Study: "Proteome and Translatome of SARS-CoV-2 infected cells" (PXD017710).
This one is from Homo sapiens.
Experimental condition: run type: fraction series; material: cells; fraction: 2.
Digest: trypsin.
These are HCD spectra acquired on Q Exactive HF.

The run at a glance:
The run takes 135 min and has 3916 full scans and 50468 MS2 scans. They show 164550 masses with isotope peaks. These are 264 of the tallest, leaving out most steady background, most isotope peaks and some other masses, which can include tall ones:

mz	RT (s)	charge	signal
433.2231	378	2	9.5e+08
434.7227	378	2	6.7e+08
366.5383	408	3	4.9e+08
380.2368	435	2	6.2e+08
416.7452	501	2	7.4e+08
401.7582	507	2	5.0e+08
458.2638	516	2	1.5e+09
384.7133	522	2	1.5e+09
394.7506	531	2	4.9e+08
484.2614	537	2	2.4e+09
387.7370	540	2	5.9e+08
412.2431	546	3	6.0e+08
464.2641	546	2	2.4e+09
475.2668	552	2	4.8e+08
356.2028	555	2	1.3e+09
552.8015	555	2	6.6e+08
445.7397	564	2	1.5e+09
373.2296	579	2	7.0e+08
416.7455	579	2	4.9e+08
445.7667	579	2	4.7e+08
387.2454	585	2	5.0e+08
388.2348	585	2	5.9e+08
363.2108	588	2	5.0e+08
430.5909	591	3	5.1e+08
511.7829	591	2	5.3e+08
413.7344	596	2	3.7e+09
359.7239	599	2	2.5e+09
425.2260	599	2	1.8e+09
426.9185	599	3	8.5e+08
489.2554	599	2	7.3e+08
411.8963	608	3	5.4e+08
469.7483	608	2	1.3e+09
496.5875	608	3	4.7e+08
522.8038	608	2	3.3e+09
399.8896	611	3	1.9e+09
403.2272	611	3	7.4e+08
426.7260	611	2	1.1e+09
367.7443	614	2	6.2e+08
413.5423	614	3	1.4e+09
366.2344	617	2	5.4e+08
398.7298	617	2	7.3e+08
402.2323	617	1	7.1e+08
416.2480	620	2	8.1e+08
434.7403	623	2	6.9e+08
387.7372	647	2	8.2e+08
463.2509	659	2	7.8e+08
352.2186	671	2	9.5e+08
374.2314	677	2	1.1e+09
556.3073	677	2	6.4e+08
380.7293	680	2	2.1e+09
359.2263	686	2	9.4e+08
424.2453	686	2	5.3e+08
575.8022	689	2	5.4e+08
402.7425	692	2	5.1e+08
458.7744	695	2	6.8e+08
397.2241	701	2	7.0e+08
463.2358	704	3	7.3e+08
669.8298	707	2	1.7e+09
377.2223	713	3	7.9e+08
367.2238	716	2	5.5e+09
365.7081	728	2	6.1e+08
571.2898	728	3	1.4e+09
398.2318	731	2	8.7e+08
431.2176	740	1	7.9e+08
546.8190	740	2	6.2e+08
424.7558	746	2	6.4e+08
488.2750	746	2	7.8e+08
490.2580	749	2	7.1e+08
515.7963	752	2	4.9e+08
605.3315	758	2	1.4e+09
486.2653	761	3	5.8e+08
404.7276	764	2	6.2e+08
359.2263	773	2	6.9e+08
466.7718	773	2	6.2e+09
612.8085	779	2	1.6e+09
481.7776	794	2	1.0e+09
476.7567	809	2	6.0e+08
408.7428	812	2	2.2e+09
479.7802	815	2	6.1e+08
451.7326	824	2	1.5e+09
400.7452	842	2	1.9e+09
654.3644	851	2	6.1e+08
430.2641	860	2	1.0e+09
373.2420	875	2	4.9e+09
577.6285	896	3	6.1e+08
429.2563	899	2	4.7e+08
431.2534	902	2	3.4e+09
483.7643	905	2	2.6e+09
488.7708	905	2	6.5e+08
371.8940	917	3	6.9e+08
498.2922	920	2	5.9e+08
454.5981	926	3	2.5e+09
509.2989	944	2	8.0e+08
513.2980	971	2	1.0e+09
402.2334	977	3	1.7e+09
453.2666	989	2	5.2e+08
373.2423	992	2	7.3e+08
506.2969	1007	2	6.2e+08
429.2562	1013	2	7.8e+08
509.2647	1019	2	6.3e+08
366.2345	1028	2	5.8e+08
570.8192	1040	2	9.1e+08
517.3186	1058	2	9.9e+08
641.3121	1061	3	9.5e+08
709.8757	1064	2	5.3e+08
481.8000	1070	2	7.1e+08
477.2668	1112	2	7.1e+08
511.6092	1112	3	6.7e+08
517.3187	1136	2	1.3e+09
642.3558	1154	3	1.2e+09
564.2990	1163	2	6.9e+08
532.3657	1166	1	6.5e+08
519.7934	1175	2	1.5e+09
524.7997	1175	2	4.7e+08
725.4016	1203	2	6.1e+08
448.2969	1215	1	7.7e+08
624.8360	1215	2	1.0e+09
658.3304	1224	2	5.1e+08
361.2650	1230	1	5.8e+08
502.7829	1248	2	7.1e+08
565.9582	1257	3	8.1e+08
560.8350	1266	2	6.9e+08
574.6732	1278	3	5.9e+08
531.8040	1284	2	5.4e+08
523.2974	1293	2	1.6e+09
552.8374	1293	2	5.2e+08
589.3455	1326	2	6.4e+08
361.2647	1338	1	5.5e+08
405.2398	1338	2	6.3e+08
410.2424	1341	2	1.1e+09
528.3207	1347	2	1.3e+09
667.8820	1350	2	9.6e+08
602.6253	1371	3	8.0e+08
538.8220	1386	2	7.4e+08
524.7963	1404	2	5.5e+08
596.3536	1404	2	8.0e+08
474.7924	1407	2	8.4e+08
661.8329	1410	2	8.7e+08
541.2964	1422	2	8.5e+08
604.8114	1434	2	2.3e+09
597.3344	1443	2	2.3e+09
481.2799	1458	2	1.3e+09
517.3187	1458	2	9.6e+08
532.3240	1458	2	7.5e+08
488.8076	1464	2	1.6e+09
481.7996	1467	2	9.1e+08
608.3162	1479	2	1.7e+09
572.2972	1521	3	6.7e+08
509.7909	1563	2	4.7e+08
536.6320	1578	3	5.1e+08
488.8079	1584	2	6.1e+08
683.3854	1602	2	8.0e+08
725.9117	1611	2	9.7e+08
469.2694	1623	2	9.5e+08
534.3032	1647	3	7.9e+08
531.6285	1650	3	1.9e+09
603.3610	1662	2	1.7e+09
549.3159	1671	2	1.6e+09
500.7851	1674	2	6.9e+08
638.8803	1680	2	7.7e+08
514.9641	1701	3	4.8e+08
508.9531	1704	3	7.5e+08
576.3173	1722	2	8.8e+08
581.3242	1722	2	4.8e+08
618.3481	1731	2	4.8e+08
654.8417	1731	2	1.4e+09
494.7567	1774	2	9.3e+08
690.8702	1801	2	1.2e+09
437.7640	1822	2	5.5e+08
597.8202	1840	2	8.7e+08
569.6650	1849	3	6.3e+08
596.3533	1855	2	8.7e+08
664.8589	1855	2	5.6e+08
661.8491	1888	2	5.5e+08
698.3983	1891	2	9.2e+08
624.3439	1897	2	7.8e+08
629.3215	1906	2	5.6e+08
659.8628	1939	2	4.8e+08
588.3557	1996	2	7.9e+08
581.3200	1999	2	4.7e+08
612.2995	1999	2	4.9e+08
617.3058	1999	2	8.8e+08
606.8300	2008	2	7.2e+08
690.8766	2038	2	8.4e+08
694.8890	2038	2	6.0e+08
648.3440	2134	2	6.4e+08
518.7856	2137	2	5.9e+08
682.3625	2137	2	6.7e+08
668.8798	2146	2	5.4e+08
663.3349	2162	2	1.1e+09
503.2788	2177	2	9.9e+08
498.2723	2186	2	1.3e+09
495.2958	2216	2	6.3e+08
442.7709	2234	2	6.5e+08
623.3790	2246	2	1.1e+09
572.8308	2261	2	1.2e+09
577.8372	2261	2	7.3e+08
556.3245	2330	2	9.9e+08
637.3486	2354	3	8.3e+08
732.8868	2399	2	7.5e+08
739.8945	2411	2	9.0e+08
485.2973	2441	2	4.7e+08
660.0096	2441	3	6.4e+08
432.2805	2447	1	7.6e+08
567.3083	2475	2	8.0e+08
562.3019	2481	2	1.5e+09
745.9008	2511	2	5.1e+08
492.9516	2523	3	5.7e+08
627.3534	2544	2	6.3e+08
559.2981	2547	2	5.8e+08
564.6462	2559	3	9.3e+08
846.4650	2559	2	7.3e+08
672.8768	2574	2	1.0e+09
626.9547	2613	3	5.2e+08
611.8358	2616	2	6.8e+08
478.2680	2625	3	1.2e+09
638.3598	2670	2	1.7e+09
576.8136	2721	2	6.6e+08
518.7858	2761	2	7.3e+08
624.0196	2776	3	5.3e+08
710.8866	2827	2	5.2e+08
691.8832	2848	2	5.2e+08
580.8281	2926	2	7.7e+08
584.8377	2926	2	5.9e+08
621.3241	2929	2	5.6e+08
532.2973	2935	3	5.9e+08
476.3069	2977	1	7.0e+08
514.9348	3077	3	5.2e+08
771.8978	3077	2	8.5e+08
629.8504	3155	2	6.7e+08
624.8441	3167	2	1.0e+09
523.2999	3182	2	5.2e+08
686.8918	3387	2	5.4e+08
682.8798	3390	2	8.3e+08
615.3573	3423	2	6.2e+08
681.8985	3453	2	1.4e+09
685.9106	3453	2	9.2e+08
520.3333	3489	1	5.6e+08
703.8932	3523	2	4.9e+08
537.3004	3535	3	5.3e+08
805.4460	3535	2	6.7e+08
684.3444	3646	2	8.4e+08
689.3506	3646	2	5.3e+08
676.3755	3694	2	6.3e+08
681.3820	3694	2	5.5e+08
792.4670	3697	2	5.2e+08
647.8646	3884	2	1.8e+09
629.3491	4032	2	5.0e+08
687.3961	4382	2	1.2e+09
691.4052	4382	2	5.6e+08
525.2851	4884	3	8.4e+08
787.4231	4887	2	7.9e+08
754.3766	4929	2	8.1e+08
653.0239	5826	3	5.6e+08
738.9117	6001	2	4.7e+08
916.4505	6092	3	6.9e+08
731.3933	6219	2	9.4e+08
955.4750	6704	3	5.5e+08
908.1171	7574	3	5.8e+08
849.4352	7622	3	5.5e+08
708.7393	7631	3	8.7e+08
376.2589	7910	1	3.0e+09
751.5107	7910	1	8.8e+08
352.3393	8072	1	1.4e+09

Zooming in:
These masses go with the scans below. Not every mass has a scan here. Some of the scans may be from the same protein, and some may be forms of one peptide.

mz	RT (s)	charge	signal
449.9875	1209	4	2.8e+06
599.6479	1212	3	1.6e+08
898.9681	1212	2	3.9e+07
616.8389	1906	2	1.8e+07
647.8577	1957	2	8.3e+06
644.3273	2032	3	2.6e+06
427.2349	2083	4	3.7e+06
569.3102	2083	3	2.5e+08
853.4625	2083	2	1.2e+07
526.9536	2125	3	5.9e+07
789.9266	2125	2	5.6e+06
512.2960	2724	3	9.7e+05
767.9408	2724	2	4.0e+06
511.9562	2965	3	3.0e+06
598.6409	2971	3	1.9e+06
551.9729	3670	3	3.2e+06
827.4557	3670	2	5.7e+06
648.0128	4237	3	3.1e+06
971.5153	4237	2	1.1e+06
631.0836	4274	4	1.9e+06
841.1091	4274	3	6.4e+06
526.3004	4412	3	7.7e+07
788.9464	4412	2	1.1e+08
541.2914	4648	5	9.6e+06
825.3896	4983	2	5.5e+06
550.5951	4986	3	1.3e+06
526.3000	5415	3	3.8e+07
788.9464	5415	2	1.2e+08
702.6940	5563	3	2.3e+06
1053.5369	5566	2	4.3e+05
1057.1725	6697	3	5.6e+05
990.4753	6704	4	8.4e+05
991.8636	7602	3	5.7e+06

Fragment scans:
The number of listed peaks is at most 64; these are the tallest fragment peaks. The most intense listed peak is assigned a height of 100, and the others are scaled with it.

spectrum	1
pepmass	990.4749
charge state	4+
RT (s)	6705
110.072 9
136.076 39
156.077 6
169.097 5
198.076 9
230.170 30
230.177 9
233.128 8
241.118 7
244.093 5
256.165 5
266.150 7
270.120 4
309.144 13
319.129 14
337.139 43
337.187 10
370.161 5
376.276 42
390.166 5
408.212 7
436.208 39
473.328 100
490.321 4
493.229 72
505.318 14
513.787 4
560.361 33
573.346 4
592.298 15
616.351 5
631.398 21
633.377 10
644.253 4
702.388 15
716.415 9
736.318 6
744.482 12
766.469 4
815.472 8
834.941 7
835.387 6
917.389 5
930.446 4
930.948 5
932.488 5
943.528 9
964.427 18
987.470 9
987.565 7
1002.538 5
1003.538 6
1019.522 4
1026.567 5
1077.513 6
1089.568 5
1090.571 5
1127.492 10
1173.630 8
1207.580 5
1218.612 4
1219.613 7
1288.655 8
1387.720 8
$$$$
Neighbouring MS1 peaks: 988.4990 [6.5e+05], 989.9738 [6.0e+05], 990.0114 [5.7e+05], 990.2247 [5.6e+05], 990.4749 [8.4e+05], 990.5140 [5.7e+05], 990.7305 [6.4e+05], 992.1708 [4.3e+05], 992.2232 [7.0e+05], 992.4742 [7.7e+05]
Interpreted peaks:
  376.276 y_1
  505.318 y_2
  633.377 y_3
  573.346 b_3
  702.388 b_4
  815.472 b_5
  943.528 b_6
  1387.720 b_10
  930.446 b_14++
  987.470 b_15++
  1207.580 b_19++
  616.351 y_3-NH3
  716.415 y_4-CH4SO
  932.488 y_6-CH4SO
  1019.522 y_7-CH4SO
  1026.567 b_7-H2O
  1077.513 b_17-H2O++
  110.072 imm. H
  136.076 imm. Y
  230.170 cleaved tag
  930.948 b_14++ 13C
Leading candidate: [TMT6plex]-LTEELQTVEN[Deamidated]GYHDNPTLEVMETSSEM[Oxidation]QEK[TMT6plex] isolated at M+2 (probable)
Protein: Podocalyxin (PODXL, O00592)

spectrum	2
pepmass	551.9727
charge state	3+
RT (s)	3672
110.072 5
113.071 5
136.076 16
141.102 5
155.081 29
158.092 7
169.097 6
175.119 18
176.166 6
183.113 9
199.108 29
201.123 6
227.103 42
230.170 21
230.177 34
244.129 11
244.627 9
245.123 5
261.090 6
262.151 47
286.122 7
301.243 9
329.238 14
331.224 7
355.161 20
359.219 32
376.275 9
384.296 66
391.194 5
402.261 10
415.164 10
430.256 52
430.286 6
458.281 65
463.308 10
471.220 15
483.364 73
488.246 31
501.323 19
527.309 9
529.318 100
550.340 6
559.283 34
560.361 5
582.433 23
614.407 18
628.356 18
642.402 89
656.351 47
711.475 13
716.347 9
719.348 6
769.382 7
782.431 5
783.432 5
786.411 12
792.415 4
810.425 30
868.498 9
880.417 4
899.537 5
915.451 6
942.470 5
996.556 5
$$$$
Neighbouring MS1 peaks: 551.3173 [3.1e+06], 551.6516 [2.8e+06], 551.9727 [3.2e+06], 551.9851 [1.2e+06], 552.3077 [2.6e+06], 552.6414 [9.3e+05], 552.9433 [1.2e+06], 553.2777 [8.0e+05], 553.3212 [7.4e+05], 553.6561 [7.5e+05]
Interpreted peaks:
  175.119 y_1
  262.151 y_2
  391.194 y_3
  488.246 y_4
  244.627 y_4++
  559.283 y_5
  786.411 y_7
  915.451 y_8
  329.238 b_1
  458.281 b_2
  529.318 b_3
  642.402 b_4
  868.498 b_6
  996.556 b_7
  158.092 y_1-NH3
  245.123 y_2-NH3
  471.220 y_4-NH3
  769.382 y_7-NH3
  301.243 a_1
  430.286 a_2
  501.323 a_3
  614.407 a_4
  141.102 int. AP-CO
  169.097 int. AP
  199.108 int. PE-CO
  227.103 int. PE
  355.161 int. PEQ
  230.170 cleaved tag
Leading candidate: [TMT6plex]-VEALPEQVAPESR (secure)
Protein: Nucleus accumbens-associated protein 1 (NACC1, Q96RE7)

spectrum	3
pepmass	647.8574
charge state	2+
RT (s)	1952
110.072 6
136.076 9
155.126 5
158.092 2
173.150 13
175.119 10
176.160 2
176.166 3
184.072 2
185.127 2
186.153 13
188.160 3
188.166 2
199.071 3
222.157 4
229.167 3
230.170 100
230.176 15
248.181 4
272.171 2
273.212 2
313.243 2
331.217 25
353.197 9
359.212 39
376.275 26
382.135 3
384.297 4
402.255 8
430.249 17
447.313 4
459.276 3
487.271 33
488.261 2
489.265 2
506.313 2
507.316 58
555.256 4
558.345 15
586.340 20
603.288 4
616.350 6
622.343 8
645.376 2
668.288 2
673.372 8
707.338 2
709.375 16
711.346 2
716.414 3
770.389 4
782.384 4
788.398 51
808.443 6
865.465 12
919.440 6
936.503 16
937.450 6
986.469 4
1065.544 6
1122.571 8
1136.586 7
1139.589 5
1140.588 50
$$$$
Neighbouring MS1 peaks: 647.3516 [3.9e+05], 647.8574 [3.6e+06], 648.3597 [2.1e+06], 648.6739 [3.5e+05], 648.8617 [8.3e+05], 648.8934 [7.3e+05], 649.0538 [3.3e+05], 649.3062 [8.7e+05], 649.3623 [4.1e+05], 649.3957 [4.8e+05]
Interpreted peaks:
  376.275 y_1
  507.316 y_2
  622.343 y_3
  709.375 y_4
  808.443 y_5
  865.465 y_6
  936.503 y_7
  359.212 b_1
  430.249 b_2
  487.271 b_3
  586.340 b_4
  673.372 b_5
  788.398 b_6
  919.440 b_7
  770.389 b_6-H2O
  331.217 a_1
  402.255 a_2
  459.276 a_3
  558.345 a_4
  645.376 a_5
  230.170 cleaved tag
Leading candidate: [TMT6plex]-EAGVSDMK[TMT6plex] (secure)
Protein: Podocalyxin (PODXL, O00592)

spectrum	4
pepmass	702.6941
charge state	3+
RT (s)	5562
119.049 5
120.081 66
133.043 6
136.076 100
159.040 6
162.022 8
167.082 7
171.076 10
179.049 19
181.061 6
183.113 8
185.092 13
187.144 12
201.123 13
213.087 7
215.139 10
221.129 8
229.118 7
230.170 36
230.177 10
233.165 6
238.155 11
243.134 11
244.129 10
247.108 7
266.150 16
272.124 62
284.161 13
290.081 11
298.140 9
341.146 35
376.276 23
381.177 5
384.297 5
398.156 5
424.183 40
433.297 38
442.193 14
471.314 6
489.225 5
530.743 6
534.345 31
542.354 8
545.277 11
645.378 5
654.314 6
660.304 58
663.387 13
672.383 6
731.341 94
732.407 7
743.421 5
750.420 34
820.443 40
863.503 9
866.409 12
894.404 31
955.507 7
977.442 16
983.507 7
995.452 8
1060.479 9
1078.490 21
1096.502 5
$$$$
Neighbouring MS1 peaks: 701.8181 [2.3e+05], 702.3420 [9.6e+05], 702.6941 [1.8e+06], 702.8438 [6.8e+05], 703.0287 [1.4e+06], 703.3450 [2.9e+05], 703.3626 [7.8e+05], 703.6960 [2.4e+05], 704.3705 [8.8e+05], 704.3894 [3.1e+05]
Interpreted peaks:
  376.276 y_1
  433.297 y_2
  534.345 y_3
  663.387 y_4
  750.420 y_5
  863.503 y_6
  545.277 b_3
  660.304 b_4
  731.341 b_5
  894.404 b_6
  995.452 b_7
  1096.502 b_8
  645.378 y_4-H2O
  732.407 y_5-H2O
  977.442 b_7-H2O
  1078.490 b_8-H2O
  866.409 a_6
  183.113 int. IS-H2O
  201.123 int. IS
  120.081 imm. F
  136.076 imm. Y
  230.170 cleaved tag
Leading candidate: [TMT6plex]-AEDDAYTTFISETGK[TMT6plex] (secure)
Protein: Nucleus accumbens-associated protein 1 (NACC1, Q96RE7)

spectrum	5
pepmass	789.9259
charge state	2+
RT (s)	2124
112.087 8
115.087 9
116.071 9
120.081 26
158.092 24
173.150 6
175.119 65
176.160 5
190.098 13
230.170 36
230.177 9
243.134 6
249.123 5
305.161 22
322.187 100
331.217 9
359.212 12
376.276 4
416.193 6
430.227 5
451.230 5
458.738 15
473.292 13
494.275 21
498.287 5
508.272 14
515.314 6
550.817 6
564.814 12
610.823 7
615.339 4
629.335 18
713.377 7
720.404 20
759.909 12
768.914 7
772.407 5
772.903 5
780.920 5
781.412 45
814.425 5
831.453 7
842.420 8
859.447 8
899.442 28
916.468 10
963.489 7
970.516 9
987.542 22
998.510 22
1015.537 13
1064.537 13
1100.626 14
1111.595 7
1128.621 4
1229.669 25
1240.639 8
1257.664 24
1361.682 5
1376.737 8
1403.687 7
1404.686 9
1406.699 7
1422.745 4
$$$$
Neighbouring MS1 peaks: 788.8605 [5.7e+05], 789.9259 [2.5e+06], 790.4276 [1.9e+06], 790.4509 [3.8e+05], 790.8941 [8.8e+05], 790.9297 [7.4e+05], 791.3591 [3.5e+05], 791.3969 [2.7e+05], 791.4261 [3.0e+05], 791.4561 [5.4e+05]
Interpreted peaks:
  175.119 y_1
  322.187 y_2
  451.230 y_3
  720.404 y_6
  963.489 y_8
  1064.537 y_9
  610.823 y_10++
  359.212 b_1
  515.314 b_2
  859.447 b_5
  430.227 b_5++
  916.468 b_6
  458.738 b_6++
  1015.537 b_7
  508.272 b_7++
  1128.621 b_8
  564.814 b_8++
  1257.664 b_9
  629.335 b_9++
  158.092 y_1-NH3
  305.161 y_2-NH3
  498.287 b_2-NH3
  713.377 b_4-NH3
  842.420 b_5-NH3
  899.442 b_6-NH3
  998.510 b_7-NH3
  1111.595 b_8-NH3
  1240.639 b_9-NH3
  331.217 a_1
  831.453 a_5
  987.542 a_7
  1100.626 a_8
  1229.669 a_9
  780.920 precursor-H2O++
  781.412 precursor-NH3++
  243.134 int. IE
  112.087 imm. R-NH3
  120.081 imm. F
  230.170 cleaved tag
Leading candidate: [TMT6plex]-ERTNEGVIEFR (secure)
Protein: Serine/arginine-rich splicing factor 6 (SRSF6, Q13247)

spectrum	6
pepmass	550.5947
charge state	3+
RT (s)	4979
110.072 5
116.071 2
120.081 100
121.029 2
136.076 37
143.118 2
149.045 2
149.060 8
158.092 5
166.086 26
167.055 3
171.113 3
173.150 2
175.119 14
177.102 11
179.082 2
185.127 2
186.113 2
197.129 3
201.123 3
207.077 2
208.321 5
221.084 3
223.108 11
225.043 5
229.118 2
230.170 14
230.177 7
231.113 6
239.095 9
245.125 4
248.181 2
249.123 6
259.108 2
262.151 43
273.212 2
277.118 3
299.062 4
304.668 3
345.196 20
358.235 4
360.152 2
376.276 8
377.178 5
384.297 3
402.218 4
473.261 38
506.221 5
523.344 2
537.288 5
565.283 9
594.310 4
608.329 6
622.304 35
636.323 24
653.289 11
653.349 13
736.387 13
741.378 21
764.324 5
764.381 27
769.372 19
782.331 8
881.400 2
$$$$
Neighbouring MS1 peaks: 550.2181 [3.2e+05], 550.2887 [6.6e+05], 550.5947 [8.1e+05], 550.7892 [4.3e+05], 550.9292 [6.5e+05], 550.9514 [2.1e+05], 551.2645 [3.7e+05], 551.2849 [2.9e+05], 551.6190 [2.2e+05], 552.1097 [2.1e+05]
Interpreted peaks:
  175.119 y_1
  262.151 y_2
  377.178 y_3
  506.221 y_4
  653.289 y_5
  782.331 y_6
  881.400 y_7
  345.196 b_1
  402.218 b_2
  565.283 b_3
  622.304 b_4
  769.372 b_5
  158.092 y_1-NH3
  245.125 y_2-NH3
  360.152 y_3-NH3
  764.324 y_6-H2O
  537.288 a_3
  594.310 a_4
  741.378 a_5
  201.123 int. VE-CO
  229.118 int. VE
  249.123 int. EF-CO
  259.108 int. EF-H2O
  277.118 int. EF
  120.081 imm. F
  136.076 imm. Y
  230.170 cleaved tag
Leading candidate: [TMT6plex]-N[Deamidated]GYGFVEFEDSR (secure)
Protein: Serine/arginine-rich splicing factor 6 (SRSF6, Q13247)

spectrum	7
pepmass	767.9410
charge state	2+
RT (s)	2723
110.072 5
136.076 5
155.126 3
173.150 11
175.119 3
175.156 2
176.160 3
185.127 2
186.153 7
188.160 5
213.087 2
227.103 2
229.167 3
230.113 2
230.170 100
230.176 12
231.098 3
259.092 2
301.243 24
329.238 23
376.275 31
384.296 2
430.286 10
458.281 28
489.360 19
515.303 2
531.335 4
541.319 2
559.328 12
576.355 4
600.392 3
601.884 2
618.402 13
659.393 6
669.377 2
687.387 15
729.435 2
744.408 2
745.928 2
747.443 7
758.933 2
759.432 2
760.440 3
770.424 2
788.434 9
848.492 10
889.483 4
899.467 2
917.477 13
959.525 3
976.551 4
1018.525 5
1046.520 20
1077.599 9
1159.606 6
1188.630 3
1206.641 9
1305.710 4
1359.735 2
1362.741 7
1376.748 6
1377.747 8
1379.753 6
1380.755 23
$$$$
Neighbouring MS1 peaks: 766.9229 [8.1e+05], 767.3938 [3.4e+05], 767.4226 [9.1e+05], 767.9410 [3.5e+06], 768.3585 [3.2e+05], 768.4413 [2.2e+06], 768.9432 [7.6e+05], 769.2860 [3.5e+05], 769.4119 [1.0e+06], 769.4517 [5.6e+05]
Interpreted peaks:
  376.275 y_1
  489.360 y_2
  618.402 y_3
  747.443 y_4
  848.492 y_5
  976.551 y_6
  1077.599 y_7
  1206.641 y_8
  329.238 b_1
  458.281 b_2
  559.328 b_3
  687.387 b_4
  788.434 b_5
  917.477 b_6
  1046.520 b_7
  1159.606 b_8
  600.392 y_3-H2O
  729.435 y_4-H2O
  959.525 y_6-NH3
  1188.630 y_8-H2O
  541.319 b_3-H2O
  669.377 b_4-H2O
  770.424 b_5-H2O
  899.467 b_6-H2O
  301.243 a_1
  430.286 a_2
  531.335 a_3
  659.393 a_4
  760.440 a_5
  889.483 a_6
  1018.525 a_7
  758.933 precursor-H2O++
  759.432 precursor-NH3++
  213.087 int. ET-H2O
  230.113 int. TQ
  231.098 int. ET
  259.092 int. EE
  230.170 cleaved tag
Leading candidate: [TMT6plex]-VETQTEELK[TMT6plex] (secure)
Protein: Nipped-B-like protein (NIPBL, Q6KC79)

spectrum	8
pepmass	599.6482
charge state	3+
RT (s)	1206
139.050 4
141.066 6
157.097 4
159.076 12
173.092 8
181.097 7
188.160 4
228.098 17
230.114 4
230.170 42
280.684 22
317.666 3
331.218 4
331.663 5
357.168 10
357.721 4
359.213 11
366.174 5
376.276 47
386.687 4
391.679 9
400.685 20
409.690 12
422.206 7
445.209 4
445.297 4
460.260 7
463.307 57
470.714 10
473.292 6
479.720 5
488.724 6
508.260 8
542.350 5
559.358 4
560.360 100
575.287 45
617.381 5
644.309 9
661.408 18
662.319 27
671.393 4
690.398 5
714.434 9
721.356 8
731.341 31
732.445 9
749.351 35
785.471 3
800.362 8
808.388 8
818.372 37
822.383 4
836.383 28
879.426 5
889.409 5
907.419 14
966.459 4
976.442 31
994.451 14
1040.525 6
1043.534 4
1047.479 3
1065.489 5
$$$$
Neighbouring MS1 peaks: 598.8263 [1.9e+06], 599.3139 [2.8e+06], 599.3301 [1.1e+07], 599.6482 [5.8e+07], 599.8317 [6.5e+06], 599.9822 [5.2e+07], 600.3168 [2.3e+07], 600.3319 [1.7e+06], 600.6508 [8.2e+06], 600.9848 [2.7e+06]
Interpreted peaks:
  376.276 y_1
  463.307 y_2
  560.360 y_3
  280.684 y_3++
  661.408 y_4
  732.445 y_5
  359.213 b_1
  460.260 b_2
  575.287 b_3
  662.319 b_4
  749.351 b_5
  836.383 b_6
  907.419 b_7
  994.451 b_8
  1065.489 b_9
  445.297 y_2-H2O
  542.350 y_3-H2O
  714.434 y_5-H2O
  357.721 y_5-H2O++
  785.471 y_6-H2O
  644.309 b_4-H2O
  731.341 b_5-H2O
  818.372 b_6-H2O
  889.409 b_7-H2O
  976.442 b_8-H2O
  1047.479 b_9-H2O
  331.218 a_1
  721.356 a_5
  808.388 a_6
  879.426 a_7
  966.459 a_8
  141.066 int. SA-H2O
  159.076 int. SA
  173.092 int. AT
  230.114 int. ASA
  230.170 cleaved tag
Leading candidate: [TMT6plex]-ETDSSSASAATPSK[TMT6plex] (secure)
Protein: Ubiquitin carboxyl-terminal hydrolase 14 (USP14, P54578)

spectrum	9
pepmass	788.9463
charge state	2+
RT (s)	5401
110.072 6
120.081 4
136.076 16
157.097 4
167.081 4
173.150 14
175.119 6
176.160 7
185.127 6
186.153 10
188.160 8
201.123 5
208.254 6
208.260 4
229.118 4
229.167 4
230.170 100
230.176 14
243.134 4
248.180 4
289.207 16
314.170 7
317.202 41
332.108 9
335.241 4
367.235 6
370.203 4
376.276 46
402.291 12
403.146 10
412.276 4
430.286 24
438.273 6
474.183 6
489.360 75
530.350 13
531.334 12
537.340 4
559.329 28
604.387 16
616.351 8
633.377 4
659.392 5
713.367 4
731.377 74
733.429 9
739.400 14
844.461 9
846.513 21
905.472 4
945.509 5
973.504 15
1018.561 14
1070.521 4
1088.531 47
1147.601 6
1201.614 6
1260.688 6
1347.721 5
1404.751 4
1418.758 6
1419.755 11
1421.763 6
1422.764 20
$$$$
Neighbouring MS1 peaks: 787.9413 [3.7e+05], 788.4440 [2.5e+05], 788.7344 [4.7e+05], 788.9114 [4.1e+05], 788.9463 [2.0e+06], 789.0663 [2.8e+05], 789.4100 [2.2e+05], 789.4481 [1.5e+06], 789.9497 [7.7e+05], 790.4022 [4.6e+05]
Interpreted peaks:
  376.276 y_1
  489.360 y_2
  604.387 y_3
  733.429 y_4
  846.513 y_5
  1018.561 y_7
  1147.601 y_8
  1260.688 y_9
  317.202 b_1
  430.286 b_2
  559.329 b_3
  616.351 b_4
  731.377 b_5
  844.461 b_6
  973.504 b_7
  1088.531 b_8
  1201.614 b_9
  412.276 b_2-H2O
  713.367 b_5-H2O
  1070.521 b_8-H2O
  289.207 a_1
  402.291 a_2
  531.334 a_3
  945.509 a_7
  201.123 int. DL-CO
  229.118 int. DL
  243.134 int. LE
  230.170 cleaved tag
Leading candidate: [TMT6plex]-SLEGDLEDLK[TMT6plex] (secure)
Protein: Lamin-B1 (LMNB1, P20700)

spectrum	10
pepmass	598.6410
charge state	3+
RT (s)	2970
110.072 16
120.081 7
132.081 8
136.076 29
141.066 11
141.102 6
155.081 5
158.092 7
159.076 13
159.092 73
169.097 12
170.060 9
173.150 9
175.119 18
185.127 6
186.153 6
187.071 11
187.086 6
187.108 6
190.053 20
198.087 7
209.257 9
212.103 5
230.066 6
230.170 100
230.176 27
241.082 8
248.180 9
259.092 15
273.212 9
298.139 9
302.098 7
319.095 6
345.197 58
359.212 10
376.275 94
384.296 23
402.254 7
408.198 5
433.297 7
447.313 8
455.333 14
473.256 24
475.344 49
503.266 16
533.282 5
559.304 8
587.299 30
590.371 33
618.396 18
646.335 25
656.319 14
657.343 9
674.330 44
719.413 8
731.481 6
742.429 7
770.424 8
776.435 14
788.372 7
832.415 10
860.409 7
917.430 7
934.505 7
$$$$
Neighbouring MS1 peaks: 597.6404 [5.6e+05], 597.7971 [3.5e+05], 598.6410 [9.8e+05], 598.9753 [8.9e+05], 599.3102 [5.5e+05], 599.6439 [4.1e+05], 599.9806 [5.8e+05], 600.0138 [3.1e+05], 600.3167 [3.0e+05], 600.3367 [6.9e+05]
Interpreted peaks:
  376.275 y_1
  475.344 y_2
  590.371 y_3
  719.413 y_4
  776.435 y_5
  934.505 y_7
  345.197 b_1
  473.256 b_2
  587.299 b_3
  674.330 b_4
  860.409 b_5
  917.430 b_6
  656.319 b_4-H2O
  559.304 a_3
  646.335 a_4
  832.415 a_5
  141.066 int. GT-H2O
  159.076 int. GT
  187.071 int. GE
  302.098 int. GED
  159.092 imm. W
  230.170 cleaved tag
Leading candidate: [TMT6plex]-N[Deamidated]QNSWGTGEDVK[TMT6plex] (secure)
Protein: Lamin-B1 (LMNB1, P20700)

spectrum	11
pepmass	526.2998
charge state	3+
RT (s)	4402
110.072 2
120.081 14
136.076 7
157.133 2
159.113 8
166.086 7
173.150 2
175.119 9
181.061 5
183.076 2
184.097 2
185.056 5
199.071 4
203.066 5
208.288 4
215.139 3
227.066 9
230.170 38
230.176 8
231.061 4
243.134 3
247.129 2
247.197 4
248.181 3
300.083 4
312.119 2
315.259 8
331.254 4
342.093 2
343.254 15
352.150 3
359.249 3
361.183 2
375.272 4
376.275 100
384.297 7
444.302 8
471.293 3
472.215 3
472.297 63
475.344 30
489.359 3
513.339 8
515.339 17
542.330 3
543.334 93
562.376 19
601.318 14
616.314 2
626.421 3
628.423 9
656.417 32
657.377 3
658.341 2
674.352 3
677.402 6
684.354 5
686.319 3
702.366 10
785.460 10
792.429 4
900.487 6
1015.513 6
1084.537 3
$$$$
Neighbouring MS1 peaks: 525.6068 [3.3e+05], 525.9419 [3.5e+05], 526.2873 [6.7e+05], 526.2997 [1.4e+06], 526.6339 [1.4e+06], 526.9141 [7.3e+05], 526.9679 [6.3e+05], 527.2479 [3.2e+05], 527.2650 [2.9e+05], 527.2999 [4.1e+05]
Interpreted peaks:
  376.275 y_1
  475.344 y_2
  562.376 y_3
  677.402 y_4
  792.429 y_5
  343.254 b_1
  472.297 b_2
  543.334 b_3
  656.417 b_4
  785.460 b_5
  900.487 b_6
  1015.513 b_7
  359.249 y_1-NH3
  1084.537 b_8-H2O
  315.259 a_1
  444.302 a_2
  515.339 a_3
  628.423 a_4
  185.056 int. DS-H2O
  203.066 int. DS
  215.139 int. IE-CO
  231.061 int. DD
  243.134 int. IE
  230.170 cleaved tag
Leading candidate: [TMT6plex]-LEAIEDDSVK[TMT6plex] (secure)
Protein: Ubiquitin carboxyl-terminal hydrolase 14 (USP14, P54578)

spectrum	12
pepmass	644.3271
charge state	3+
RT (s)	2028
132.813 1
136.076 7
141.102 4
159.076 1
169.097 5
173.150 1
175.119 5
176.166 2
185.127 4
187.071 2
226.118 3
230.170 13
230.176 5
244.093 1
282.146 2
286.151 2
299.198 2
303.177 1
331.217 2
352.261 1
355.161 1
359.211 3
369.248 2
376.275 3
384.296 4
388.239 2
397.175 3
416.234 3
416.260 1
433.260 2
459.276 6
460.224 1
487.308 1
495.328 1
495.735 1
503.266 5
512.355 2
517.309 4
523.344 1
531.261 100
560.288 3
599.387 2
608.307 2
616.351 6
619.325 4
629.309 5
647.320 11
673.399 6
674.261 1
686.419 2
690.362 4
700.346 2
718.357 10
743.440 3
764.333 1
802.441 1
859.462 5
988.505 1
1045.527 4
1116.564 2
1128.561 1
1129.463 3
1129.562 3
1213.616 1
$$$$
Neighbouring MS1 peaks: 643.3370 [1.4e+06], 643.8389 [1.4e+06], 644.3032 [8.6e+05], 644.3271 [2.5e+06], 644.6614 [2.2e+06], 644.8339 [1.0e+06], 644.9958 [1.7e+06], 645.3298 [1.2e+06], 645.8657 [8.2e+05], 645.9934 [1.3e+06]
Interpreted peaks:
  175.119 y_1
  303.177 y_2
  416.260 y_3
  517.309 y_4
  673.399 y_6
  802.441 y_7
  859.462 y_8
  988.505 y_9
  1045.527 y_10
  1116.564 y_11
  1213.616 y_12
  388.239 b_2
  503.266 b_3
  560.288 b_4
  647.320 b_5
  718.357 b_6
  286.151 y_2-NH3
  629.309 b_5-H2O
  700.346 b_6-H2O
  619.325 a_5
  690.362 a_6
  226.118 int. PAG
  244.093 int. ADG
  355.161 int. PAGE
  230.170 cleaved tag
Leading candidate: [TMT6plex]-SADGSAPAGEGEGVTLQR (secure)
Protein: Large neutral amino acids transporter small subunit 1 (SLC7A5, Q01650)

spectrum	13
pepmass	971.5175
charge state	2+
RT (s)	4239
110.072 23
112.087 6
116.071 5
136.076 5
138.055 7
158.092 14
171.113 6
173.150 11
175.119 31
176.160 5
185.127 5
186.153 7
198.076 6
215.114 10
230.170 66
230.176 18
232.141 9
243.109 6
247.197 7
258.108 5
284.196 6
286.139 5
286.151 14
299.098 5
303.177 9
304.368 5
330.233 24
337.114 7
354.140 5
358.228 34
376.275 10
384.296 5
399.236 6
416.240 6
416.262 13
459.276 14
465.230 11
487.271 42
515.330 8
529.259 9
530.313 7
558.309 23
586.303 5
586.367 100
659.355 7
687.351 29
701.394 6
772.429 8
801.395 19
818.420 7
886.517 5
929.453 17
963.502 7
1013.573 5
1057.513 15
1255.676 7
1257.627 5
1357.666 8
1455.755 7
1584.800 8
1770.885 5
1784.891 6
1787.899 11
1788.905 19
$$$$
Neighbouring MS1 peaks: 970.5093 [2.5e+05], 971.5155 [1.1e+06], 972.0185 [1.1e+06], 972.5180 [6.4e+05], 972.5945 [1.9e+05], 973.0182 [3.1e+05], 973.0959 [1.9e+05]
Interpreted peaks:
  175.119 y_1
  232.141 y_2
  303.177 y_3
  416.262 y_4
  515.330 y_5
  586.367 y_6
  701.394 y_7
  772.429 y_8
  1013.573 y_10
  1255.676 y_12
  1455.755 y_14
  1584.800 y_15
  358.228 b_1
  487.271 b_2
  558.309 b_3
  687.351 b_4
  801.395 b_5
  929.453 b_6
  1057.513 b_7
  158.092 y_1-NH3
  215.114 y_2-NH3
  286.151 y_3-NH3
  399.236 y_4-NH3
  330.233 a_1
  459.276 a_2
  530.313 a_3
  659.355 a_4
  171.113 int. AV
  185.127 int. LA
  243.109 int. NQ
  258.108 int. ADA
  284.196 int. AVL
  286.139 int. DAV
  112.087 imm. R-NH3
  230.170 cleaved tag
Leading candidate: [TMT6plex]-QEAENQQLADAVLAGR (secure)
Protein: Polyamine-modulated factor 1 (PMF1, Q6P1K2)

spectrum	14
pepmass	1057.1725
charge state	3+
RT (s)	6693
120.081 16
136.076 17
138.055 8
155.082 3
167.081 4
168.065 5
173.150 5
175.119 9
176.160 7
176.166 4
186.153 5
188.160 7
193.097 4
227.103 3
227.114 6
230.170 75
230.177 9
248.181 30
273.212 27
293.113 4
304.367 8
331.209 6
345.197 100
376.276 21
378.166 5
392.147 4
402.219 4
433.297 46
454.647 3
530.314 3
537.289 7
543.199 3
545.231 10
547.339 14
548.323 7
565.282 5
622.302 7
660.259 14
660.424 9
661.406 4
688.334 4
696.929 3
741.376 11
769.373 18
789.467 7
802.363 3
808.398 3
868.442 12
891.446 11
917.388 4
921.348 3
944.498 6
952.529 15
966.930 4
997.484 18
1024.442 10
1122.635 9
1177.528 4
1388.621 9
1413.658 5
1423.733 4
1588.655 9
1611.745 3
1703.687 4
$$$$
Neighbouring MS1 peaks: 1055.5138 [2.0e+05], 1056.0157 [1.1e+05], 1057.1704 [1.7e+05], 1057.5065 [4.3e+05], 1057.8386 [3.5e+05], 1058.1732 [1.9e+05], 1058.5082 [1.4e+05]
Compared with scan 6, this peptide measures about 1519.73 Da heavier. The peaks in common include that scan's b_1, b_2, b_3, b_4 and b_5.
Interpreted peaks:
  376.276 y_1
  433.297 y_2
  547.339 y_3
  660.424 y_4
  789.467 y_5
  952.529 y_6
  1122.635 y_8
  1423.733 y_11
  891.446 y_14++
  345.197 b_1
  402.219 b_2
  565.282 b_3
  622.302 b_4
  769.373 b_5
  868.442 b_6
  997.484 b_7
  1388.621 b_10
  966.930 b_15++
  1024.442 b_16++
  530.314 y_3-NH3
  537.289 a_3
  741.376 a_5
  293.113 int. YE
  392.147 int. FED
  120.081 imm. F
  136.076 imm. Y
  230.170 cleaved tag
Leading candidate: [TMT6plex]-N[Deamidated]GYGFVEFEDSRDADDAVYELNGK[TMT6plex] (secure)
Protein: Serine/arginine-rich splicing factor 6 (SRSF6, Q13247)

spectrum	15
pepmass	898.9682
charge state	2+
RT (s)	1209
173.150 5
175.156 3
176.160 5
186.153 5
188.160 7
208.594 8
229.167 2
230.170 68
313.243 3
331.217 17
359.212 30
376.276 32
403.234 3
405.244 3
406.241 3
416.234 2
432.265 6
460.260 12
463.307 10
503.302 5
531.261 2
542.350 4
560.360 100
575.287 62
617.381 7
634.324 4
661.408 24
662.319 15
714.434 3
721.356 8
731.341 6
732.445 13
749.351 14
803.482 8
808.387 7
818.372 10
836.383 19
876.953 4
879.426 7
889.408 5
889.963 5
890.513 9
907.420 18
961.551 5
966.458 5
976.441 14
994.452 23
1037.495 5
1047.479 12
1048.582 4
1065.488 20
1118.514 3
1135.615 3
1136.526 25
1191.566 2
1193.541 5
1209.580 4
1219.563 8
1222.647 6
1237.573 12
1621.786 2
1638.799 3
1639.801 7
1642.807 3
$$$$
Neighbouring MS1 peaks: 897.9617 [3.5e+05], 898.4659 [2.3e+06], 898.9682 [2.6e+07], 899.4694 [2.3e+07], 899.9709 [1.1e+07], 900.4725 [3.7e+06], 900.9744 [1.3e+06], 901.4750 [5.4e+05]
Same neutral mass as scan 8, in a different charge state and at about the same time. The peaks in common include that scan's b_7, b_8, b_9, y_1, y_2, y_3, y_4 and y_5.
Interpreted peaks:
  376.276 y_1
  463.307 y_2
  560.360 y_3
  661.408 y_4
  732.445 y_5
  803.482 y_6
  890.513 y_7
  961.551 y_8
  1048.582 y_9
  1135.615 y_10
  1222.647 y_11
  359.212 b_1
  460.260 b_2
  575.287 b_3
  662.319 b_4
  749.351 b_5
  836.383 b_6
  907.420 b_7
  994.452 b_8
  1065.488 b_9
  1136.526 b_10
  1237.573 b_11
  542.350 y_3-H2O
  714.434 y_5-H2O
  731.341 b_5-H2O
  818.372 b_6-H2O
  889.408 b_7-H2O
  976.441 b_8-H2O
  1047.479 b_9-H2O
  1118.514 b_10-H2O
  1219.563 b_11-H2O
  331.217 a_1
  432.265 a_2
  634.324 a_4
  721.356 a_5
  808.387 a_6
  879.426 a_7
  966.458 a_8
  1037.495 a_9
  1209.580 a_11
  889.963 precursor-H2O++
  230.170 cleaved tag
Leading candidate: [TMT6plex]-ETDSSSASAATPSK[TMT6plex] (secure)
Protein: Ubiquitin carboxyl-terminal hydrolase 14 (USP14, P54578)

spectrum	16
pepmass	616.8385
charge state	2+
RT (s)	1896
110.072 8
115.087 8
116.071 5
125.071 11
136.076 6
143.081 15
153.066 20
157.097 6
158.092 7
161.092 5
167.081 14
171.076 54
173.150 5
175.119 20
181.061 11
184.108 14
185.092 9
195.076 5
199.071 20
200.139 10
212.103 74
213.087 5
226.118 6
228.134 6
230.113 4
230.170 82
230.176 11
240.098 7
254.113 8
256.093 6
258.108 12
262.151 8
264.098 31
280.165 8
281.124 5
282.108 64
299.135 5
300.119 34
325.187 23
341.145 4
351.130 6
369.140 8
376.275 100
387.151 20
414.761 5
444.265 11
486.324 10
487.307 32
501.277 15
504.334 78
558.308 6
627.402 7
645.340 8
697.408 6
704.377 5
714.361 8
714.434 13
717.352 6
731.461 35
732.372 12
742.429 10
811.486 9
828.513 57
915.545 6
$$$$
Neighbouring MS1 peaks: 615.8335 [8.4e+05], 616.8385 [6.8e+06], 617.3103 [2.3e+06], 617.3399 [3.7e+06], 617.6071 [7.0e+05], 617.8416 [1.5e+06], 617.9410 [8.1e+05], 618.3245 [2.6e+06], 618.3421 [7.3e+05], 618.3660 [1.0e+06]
Interpreted peaks:
  376.275 y_1
  504.334 y_2
  731.461 y_4
  828.513 y_5
  414.761 y_5++
  915.545 y_6
  486.324 y_2-H2O
  487.307 y_2-NH3
  714.434 y_4-NH3
  811.486 y_5-NH3
  199.071 b_2-H2O
  300.119 b_3-H2O
  387.151 b_4-H2O
  281.124 int. SPN-H2O
  299.135 int. SPN
  325.187 int. PNL
  230.170 cleaved tag
Leading candidate: [Acetyl]-SSTSPNLQK[TMT6plex] (secure)
Protein: Vacuolar protein sorting-associated protein 4B (VPS4B, O75351)

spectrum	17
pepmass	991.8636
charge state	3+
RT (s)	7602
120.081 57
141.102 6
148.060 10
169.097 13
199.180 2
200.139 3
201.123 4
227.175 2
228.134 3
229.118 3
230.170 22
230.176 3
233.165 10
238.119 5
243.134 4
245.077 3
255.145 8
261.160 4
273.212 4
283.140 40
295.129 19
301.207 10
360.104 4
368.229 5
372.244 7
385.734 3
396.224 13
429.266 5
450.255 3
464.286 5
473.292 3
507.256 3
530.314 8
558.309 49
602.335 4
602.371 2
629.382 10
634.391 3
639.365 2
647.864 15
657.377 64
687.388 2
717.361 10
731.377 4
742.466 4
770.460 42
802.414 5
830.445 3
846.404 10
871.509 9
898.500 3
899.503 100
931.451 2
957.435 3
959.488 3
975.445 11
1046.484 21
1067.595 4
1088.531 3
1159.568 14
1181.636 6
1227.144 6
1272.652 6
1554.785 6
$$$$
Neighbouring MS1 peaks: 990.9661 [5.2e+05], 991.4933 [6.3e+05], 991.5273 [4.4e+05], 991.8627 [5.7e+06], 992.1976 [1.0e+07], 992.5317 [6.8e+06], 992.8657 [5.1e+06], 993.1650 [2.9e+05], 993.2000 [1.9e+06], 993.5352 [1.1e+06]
Interpreted peaks:
  148.060 y_1
  295.129 y_2
  301.207 b_1
  372.244 b_2
  429.266 b_3
  558.309 b_4
  657.377 b_5
  770.460 b_6
  899.503 b_7
  1067.595 b_9
  1181.636 b_10
  1227.144 b_19++
  639.365 b_5-H2O
  273.212 a_1
  530.314 a_4
  629.382 a_5
  742.466 a_6
  871.509 a_7
  141.102 int. PA-CO
  169.097 int. PA
  199.180 int. LL-CO
  200.139 int. NL-CO
  201.123 int. EV-CO
  227.175 int. LL
  228.134 int. NL
  229.118 int. EV
  233.165 int. LF-CO
  243.134 int. LE
  245.077 int. DE
  261.160 int. LF
  283.140 int. PAN
  360.104 int. DED
  396.224 int. PANL
  473.292 int. K[TMT6plex]D
  602.335 int. EK[TMT6plex]D
  687.388 int. AEEK[TMT6plex]
  717.361 int. K[TMT6plex]DED
  731.377 int. EEK[TMT6plex]D
  120.081 imm. F
  230.170 cleaved tag
Leading candidate: [TMT6plex]-AAGEVLEPANLLAEEK[TMT6plex]DEDLLFE (secure)
Protein: V-type proton ATPase subunit D (ATP6V1D, Q9Y5K8)

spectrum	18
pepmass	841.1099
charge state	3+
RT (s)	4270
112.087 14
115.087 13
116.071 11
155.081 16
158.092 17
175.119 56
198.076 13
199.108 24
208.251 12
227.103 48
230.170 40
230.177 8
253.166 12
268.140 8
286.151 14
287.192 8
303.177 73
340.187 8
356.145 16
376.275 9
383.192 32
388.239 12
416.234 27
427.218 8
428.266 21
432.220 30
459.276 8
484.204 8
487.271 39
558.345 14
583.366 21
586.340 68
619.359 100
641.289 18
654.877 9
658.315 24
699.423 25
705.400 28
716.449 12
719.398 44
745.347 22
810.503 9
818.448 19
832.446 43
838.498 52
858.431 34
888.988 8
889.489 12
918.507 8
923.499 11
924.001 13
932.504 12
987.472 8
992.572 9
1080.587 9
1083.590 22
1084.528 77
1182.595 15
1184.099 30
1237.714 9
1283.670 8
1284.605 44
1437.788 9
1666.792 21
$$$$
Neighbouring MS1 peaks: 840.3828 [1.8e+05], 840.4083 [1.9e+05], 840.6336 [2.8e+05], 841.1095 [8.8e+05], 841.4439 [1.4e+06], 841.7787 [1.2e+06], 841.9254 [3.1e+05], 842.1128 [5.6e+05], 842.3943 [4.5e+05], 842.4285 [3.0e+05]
Interpreted peaks:
  175.119 y_1
  303.177 y_2
  432.220 y_3
  658.315 y_5
  745.347 y_6
  858.431 y_7
  987.472 y_8
  1084.528 y_9
  1284.605 y_11
  1666.792 y_15
  287.192 b_1
  416.234 b_2
  487.271 b_3
  586.340 b_4
  699.423 b_5
  428.266 b_6++
  1237.714 b_10
  619.359 b_10++
  654.877 b_11++
  1437.788 b_12
  719.398 b_12++
  832.446 b_14++
  888.988 b_15++
  932.504 b_16++
  158.092 y_1-NH3
  286.151 y_2-NH3
  641.289 y_5-NH3
  838.498 b_6-NH3
  992.572 b_8-NH3
  923.499 b_16-H2O++
  388.239 a_2
  459.276 a_3
  558.345 a_4
  155.081 int. PG
  199.108 int. EP-CO
  227.103 int. EP
  340.187 int. PEL
  356.145 int. EPE
  383.192 int. PGLD
  427.218 int. PELS
  484.204 int. PEEQ
  112.087 imm. R-NH3
  230.170 cleaved tag
  889.489 b_15++ 13C
  924.001 b_16-H2O++ 13C
Leading candidate: [TMT6plex]-GEAVLRPGLDAEPELSPEEQR (secure)
Protein: Protein cholesin (CHLSN, Q9BRJ6)

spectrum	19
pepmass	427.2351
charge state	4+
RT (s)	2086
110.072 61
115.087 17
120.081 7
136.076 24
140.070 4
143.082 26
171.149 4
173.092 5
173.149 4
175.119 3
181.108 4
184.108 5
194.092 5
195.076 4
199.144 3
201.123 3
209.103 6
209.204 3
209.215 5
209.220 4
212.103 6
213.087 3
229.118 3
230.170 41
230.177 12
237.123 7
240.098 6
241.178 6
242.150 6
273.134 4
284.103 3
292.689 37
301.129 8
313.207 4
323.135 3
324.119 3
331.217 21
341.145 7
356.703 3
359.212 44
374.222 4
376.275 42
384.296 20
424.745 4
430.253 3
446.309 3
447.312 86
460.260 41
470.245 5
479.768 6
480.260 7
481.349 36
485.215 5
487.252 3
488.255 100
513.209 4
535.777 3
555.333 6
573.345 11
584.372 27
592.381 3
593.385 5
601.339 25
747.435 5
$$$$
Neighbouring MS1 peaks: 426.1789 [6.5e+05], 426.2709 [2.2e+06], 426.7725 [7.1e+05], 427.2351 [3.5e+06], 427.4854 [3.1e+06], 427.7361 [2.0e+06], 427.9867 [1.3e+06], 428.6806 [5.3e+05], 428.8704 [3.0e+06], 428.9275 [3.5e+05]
Interpreted peaks:
  376.275 y_1
  447.312 y_2
  584.372 y_3
  292.689 y_3++
  747.435 y_4
  374.222 y_4++
  424.745 y_5++
  359.212 b_1
  488.255 b_2
  601.339 b_3
  479.768 y_6-H2O++
  480.260 y_6-NH3++
  470.245 b_2-H2O
  331.217 a_1
  460.260 a_2
  573.345 a_3
  181.108 int. HA-CO
  209.103 int. HA
  273.134 int. YH-CO
  301.129 int. YH
  110.072 imm. H
  136.076 imm. Y
  230.170 cleaved tag
Leading candidate: [TMT6plex]-EELEQTYHAK[TMT6plex] (secure)
Protein: Lamin-B1 (LMNB1, P20700)

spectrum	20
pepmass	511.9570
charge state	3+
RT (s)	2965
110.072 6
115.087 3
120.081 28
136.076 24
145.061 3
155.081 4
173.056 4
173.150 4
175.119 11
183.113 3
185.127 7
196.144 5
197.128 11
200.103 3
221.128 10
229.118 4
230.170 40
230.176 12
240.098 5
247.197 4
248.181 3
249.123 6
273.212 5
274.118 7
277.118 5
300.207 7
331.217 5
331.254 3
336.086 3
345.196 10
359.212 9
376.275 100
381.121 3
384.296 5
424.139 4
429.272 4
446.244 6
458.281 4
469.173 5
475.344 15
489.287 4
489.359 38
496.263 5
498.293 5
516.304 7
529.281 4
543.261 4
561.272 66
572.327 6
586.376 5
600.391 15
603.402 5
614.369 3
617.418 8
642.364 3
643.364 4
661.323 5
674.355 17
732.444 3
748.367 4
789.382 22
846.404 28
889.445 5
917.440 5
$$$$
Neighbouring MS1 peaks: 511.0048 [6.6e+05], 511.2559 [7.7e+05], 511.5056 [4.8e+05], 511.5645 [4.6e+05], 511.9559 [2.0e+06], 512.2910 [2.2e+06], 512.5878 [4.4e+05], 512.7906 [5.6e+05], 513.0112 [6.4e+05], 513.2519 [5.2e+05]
Interpreted peaks:
  376.275 y_1
  489.359 y_2
  617.418 y_3
  359.212 b_1
  446.244 b_2
  561.272 b_3
  674.355 b_4
  789.382 b_5
  846.404 b_6
  917.440 b_7
  600.391 y_3-NH3
  543.261 b_3-H2O
  331.217 a_1
  889.445 a_7
  145.061 int. N[Deamidated]G-CO
  173.056 int. N[Deamidated]G
  200.103 int. AQ
  229.118 int. DL
  230.170 cleaved tag
Leading candidate: [TMT6plex]-ESDLN[Deamidated]GAQIK[TMT6plex] (secure)
Protein: Lamin-B1 (LMNB1, P20700)

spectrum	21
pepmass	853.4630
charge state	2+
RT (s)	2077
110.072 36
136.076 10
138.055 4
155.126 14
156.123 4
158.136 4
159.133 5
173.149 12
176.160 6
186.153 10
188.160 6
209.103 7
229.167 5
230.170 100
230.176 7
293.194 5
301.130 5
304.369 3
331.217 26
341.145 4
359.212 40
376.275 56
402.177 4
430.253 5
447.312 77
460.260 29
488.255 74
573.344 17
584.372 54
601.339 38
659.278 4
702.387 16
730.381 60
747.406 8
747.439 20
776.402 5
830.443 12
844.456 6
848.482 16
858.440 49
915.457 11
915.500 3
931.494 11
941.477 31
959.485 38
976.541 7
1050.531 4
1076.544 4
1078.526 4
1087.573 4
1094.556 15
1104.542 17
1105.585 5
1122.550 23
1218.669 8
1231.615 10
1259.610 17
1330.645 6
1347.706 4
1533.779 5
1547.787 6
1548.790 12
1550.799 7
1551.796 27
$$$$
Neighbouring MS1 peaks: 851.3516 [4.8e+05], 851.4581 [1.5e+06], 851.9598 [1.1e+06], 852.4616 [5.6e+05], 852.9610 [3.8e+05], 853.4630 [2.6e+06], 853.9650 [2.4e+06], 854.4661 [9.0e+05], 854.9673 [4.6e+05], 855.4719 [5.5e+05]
Same neutral mass as scan 19, at another charge and at about the same time. The peaks in common include that scan's b_1, b_2, b_3, y_1, y_2, y_3 and y_4.
Interpreted peaks:
  376.275 y_1
  447.312 y_2
  584.372 y_3
  747.439 y_4
  848.482 y_5
  976.541 y_6
  1105.585 y_7
  1218.669 y_8
  1347.706 y_9
  359.212 b_1
  488.255 b_2
  601.339 b_3
  730.381 b_4
  858.440 b_5
  959.485 b_6
  1122.550 b_7
  1259.610 b_8
  1330.645 b_9
  1087.573 y_7-H2O
  941.477 b_6-H2O
  1104.542 b_7-H2O
  331.217 a_1
  460.260 a_2
  573.344 a_3
  702.387 a_4
  830.443 a_5
  931.494 a_6
  1094.556 a_7
  1231.615 a_8
  844.456 precursor-H2O++
  209.103 int. HA
  301.130 int. YH
  402.177 int. TYH
  110.072 imm. H
  136.076 imm. Y
  230.170 cleaved tag
Leading candidate: [TMT6plex]-EELEQTYHAK[TMT6plex] (secure)
Protein: Lamin-B1 (LMNB1, P20700)

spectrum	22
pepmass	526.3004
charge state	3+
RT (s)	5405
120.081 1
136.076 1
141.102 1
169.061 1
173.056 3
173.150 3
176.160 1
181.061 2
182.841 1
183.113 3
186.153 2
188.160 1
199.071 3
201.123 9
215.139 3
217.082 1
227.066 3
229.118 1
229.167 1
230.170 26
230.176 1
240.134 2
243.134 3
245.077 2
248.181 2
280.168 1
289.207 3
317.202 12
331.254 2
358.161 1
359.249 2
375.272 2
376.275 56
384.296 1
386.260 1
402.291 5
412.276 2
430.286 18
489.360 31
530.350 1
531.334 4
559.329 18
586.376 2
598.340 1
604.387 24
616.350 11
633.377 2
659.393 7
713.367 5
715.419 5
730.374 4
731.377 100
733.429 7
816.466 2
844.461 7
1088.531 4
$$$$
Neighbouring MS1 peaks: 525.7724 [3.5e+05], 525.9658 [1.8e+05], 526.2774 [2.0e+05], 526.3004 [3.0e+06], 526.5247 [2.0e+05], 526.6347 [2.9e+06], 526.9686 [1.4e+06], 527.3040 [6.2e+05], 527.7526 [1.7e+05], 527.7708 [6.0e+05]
The same neutral mass as scan 9, at another charge and at about the same time. Shared peaks include scan 9's b_4, b_5, b_6, b_8, y_1, y_2, y_3 and y_4.
Interpreted peaks:
  376.275 y_1
  489.360 y_2
  604.387 y_3
  733.429 y_4
  317.202 b_1
  430.286 b_2
  559.329 b_3
  616.350 b_4
  731.377 b_5
  844.461 b_6
  1088.531 b_8
  359.249 y_1-NH3
  586.376 y_3-H2O
  715.419 y_4-H2O
  412.276 b_2-H2O
  598.340 b_4-H2O
  713.367 b_5-H2O
  289.207 a_1
  402.291 a_2
  531.334 a_3
  816.466 a_6
  173.056 int. GD
  201.123 int. DL-CO
  215.139 int. LE-CO
  217.082 int. ED-CO
  227.066 int. ED-H2O
  229.118 int. DL
  243.134 int. LE
  245.077 int. ED
  358.161 int. DLE
  230.170 cleaved tag
Leading candidate: [TMT6plex]-SLEGDLEDLK[TMT6plex] (secure)
Protein: Lamin-B1 (LMNB1, P20700)

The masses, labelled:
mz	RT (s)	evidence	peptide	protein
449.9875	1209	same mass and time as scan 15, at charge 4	[TMT6plex]-ETDSSSASAATPSK[TMT6plex]	USP14
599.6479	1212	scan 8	[TMT6plex]-ETDSSSASAATPSK[TMT6plex]	USP14
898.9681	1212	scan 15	[TMT6plex]-ETDSSSASAATPSK[TMT6plex]	USP14
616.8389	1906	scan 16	[Acetyl]-SSTSPNLQK[TMT6plex]	VPS4B
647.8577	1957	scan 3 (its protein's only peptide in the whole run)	[TMT6plex]-EAGVSDMK[TMT6plex]	PODXL (rests on one peptide)
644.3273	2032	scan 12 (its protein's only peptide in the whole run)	[TMT6plex]-SADGSAPAGEGEGVTLQR	SLC7A5 (rests on one peptide)
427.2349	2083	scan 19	[TMT6plex]-EELEQTYHAK[TMT6plex]	LMNB1
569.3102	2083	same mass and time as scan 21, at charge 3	[TMT6plex]-EELEQTYHAK[TMT6plex]	LMNB1
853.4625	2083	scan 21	[TMT6plex]-EELEQTYHAK[TMT6plex]	LMNB1
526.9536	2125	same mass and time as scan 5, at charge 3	[TMT6plex]-ERTNEGVIEFR	SRSF6
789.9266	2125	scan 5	[TMT6plex]-ERTNEGVIEFR	SRSF6
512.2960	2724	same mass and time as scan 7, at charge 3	[TMT6plex]-VETQTEELK[TMT6plex]	NIPBL
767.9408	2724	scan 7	[TMT6plex]-VETQTEELK[TMT6plex]	NIPBL
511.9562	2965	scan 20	[TMT6plex]-ESDLN[Deamidated]GAQIK[TMT6plex]	LMNB1
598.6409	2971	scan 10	[TMT6plex]-N[Deamidated]QNSWGTGEDVK[TMT6plex]	LMNB1
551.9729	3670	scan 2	[TMT6plex]-VEALPEQVAPESR	NACC1
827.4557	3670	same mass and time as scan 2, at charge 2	[TMT6plex]-VEALPEQVAPESR	NACC1
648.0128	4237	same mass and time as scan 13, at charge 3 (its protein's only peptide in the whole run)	[TMT6plex]-QEAENQQLADAVLAGR	PMF1 (rests on one peptide)
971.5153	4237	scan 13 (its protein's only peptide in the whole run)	[TMT6plex]-QEAENQQLADAVLAGR	PMF1 (rests on one peptide)
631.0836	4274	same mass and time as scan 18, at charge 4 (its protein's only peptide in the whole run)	[TMT6plex]-GEAVLRPGLDAEPELSPEEQR	CHLSN (rests on one peptide)
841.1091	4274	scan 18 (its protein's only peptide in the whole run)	[TMT6plex]-GEAVLRPGLDAEPELSPEEQR	CHLSN (rests on one peptide)
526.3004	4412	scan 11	[TMT6plex]-LEAIEDDSVK[TMT6plex]	USP14
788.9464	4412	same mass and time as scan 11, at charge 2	[TMT6plex]-LEAIEDDSVK[TMT6plex]	USP14
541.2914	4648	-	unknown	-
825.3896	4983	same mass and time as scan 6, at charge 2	[TMT6plex]-N[Deamidated]GYGFVEFEDSR	SRSF6
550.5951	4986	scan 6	[TMT6plex]-N[Deamidated]GYGFVEFEDSR	SRSF6
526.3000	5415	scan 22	[TMT6plex]-SLEGDLEDLK[TMT6plex]	LMNB1
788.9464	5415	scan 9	[TMT6plex]-SLEGDLEDLK[TMT6plex]	LMNB1
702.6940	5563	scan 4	[TMT6plex]-AEDDAYTTFISETGK[TMT6plex]	NACC1
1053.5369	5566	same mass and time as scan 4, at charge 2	[TMT6plex]-AEDDAYTTFISETGK[TMT6plex]	NACC1
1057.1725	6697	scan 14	[TMT6plex]-N[Deamidated]GYGFVEFEDSRDADDAVYELNGK[TMT6plex]	SRSF6
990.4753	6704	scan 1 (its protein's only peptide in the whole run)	[TMT6plex]-LTEELQTVEN[Deamidated]GYHDNPTLEVMETSSEM[Oxidation]QEK[TMT6plex] isolated at M+2	PODXL (rests on one peptide)
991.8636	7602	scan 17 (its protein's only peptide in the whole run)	[TMT6plex]-AAGEVLEPANLLAEEK[TMT6plex]DEDLLFE	ATP6V1D (rests on one peptide)

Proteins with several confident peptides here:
- Scans 1 and 3: 2 peptides of Podocalyxin (PODXL, O00592). These scans cover residues 437-444 and 496-525 of its 558 residues.
- Scans 2 and 4: 2 peptides of Nucleus accumbens-associated protein 1 (NACC1, Q96RE7). These scans cover residues 319-331 and 484-498 of its 527 residues.
- Scans 5, 6 and 14: 3 peptides of Serine/arginine-rich splicing factor 6 (SRSF6, Q13247). These scans cover residues 35-58 and 144-154 of its 344 residues.
- Scans 8, 11 and 15: 2 peptides of Ubiquitin carboxyl-terminal hydrolase 14 (USP14, P54578). These scans cover residues 215-238 of its 494 residues.
- Scans 9, 10, 19, 20, 21 and 22: 4 peptides of Lamin-B1 (LMNB1, P20700). These scans cover residues 125-134, 158-167, 262-271 and 517-528 of its 586 residues.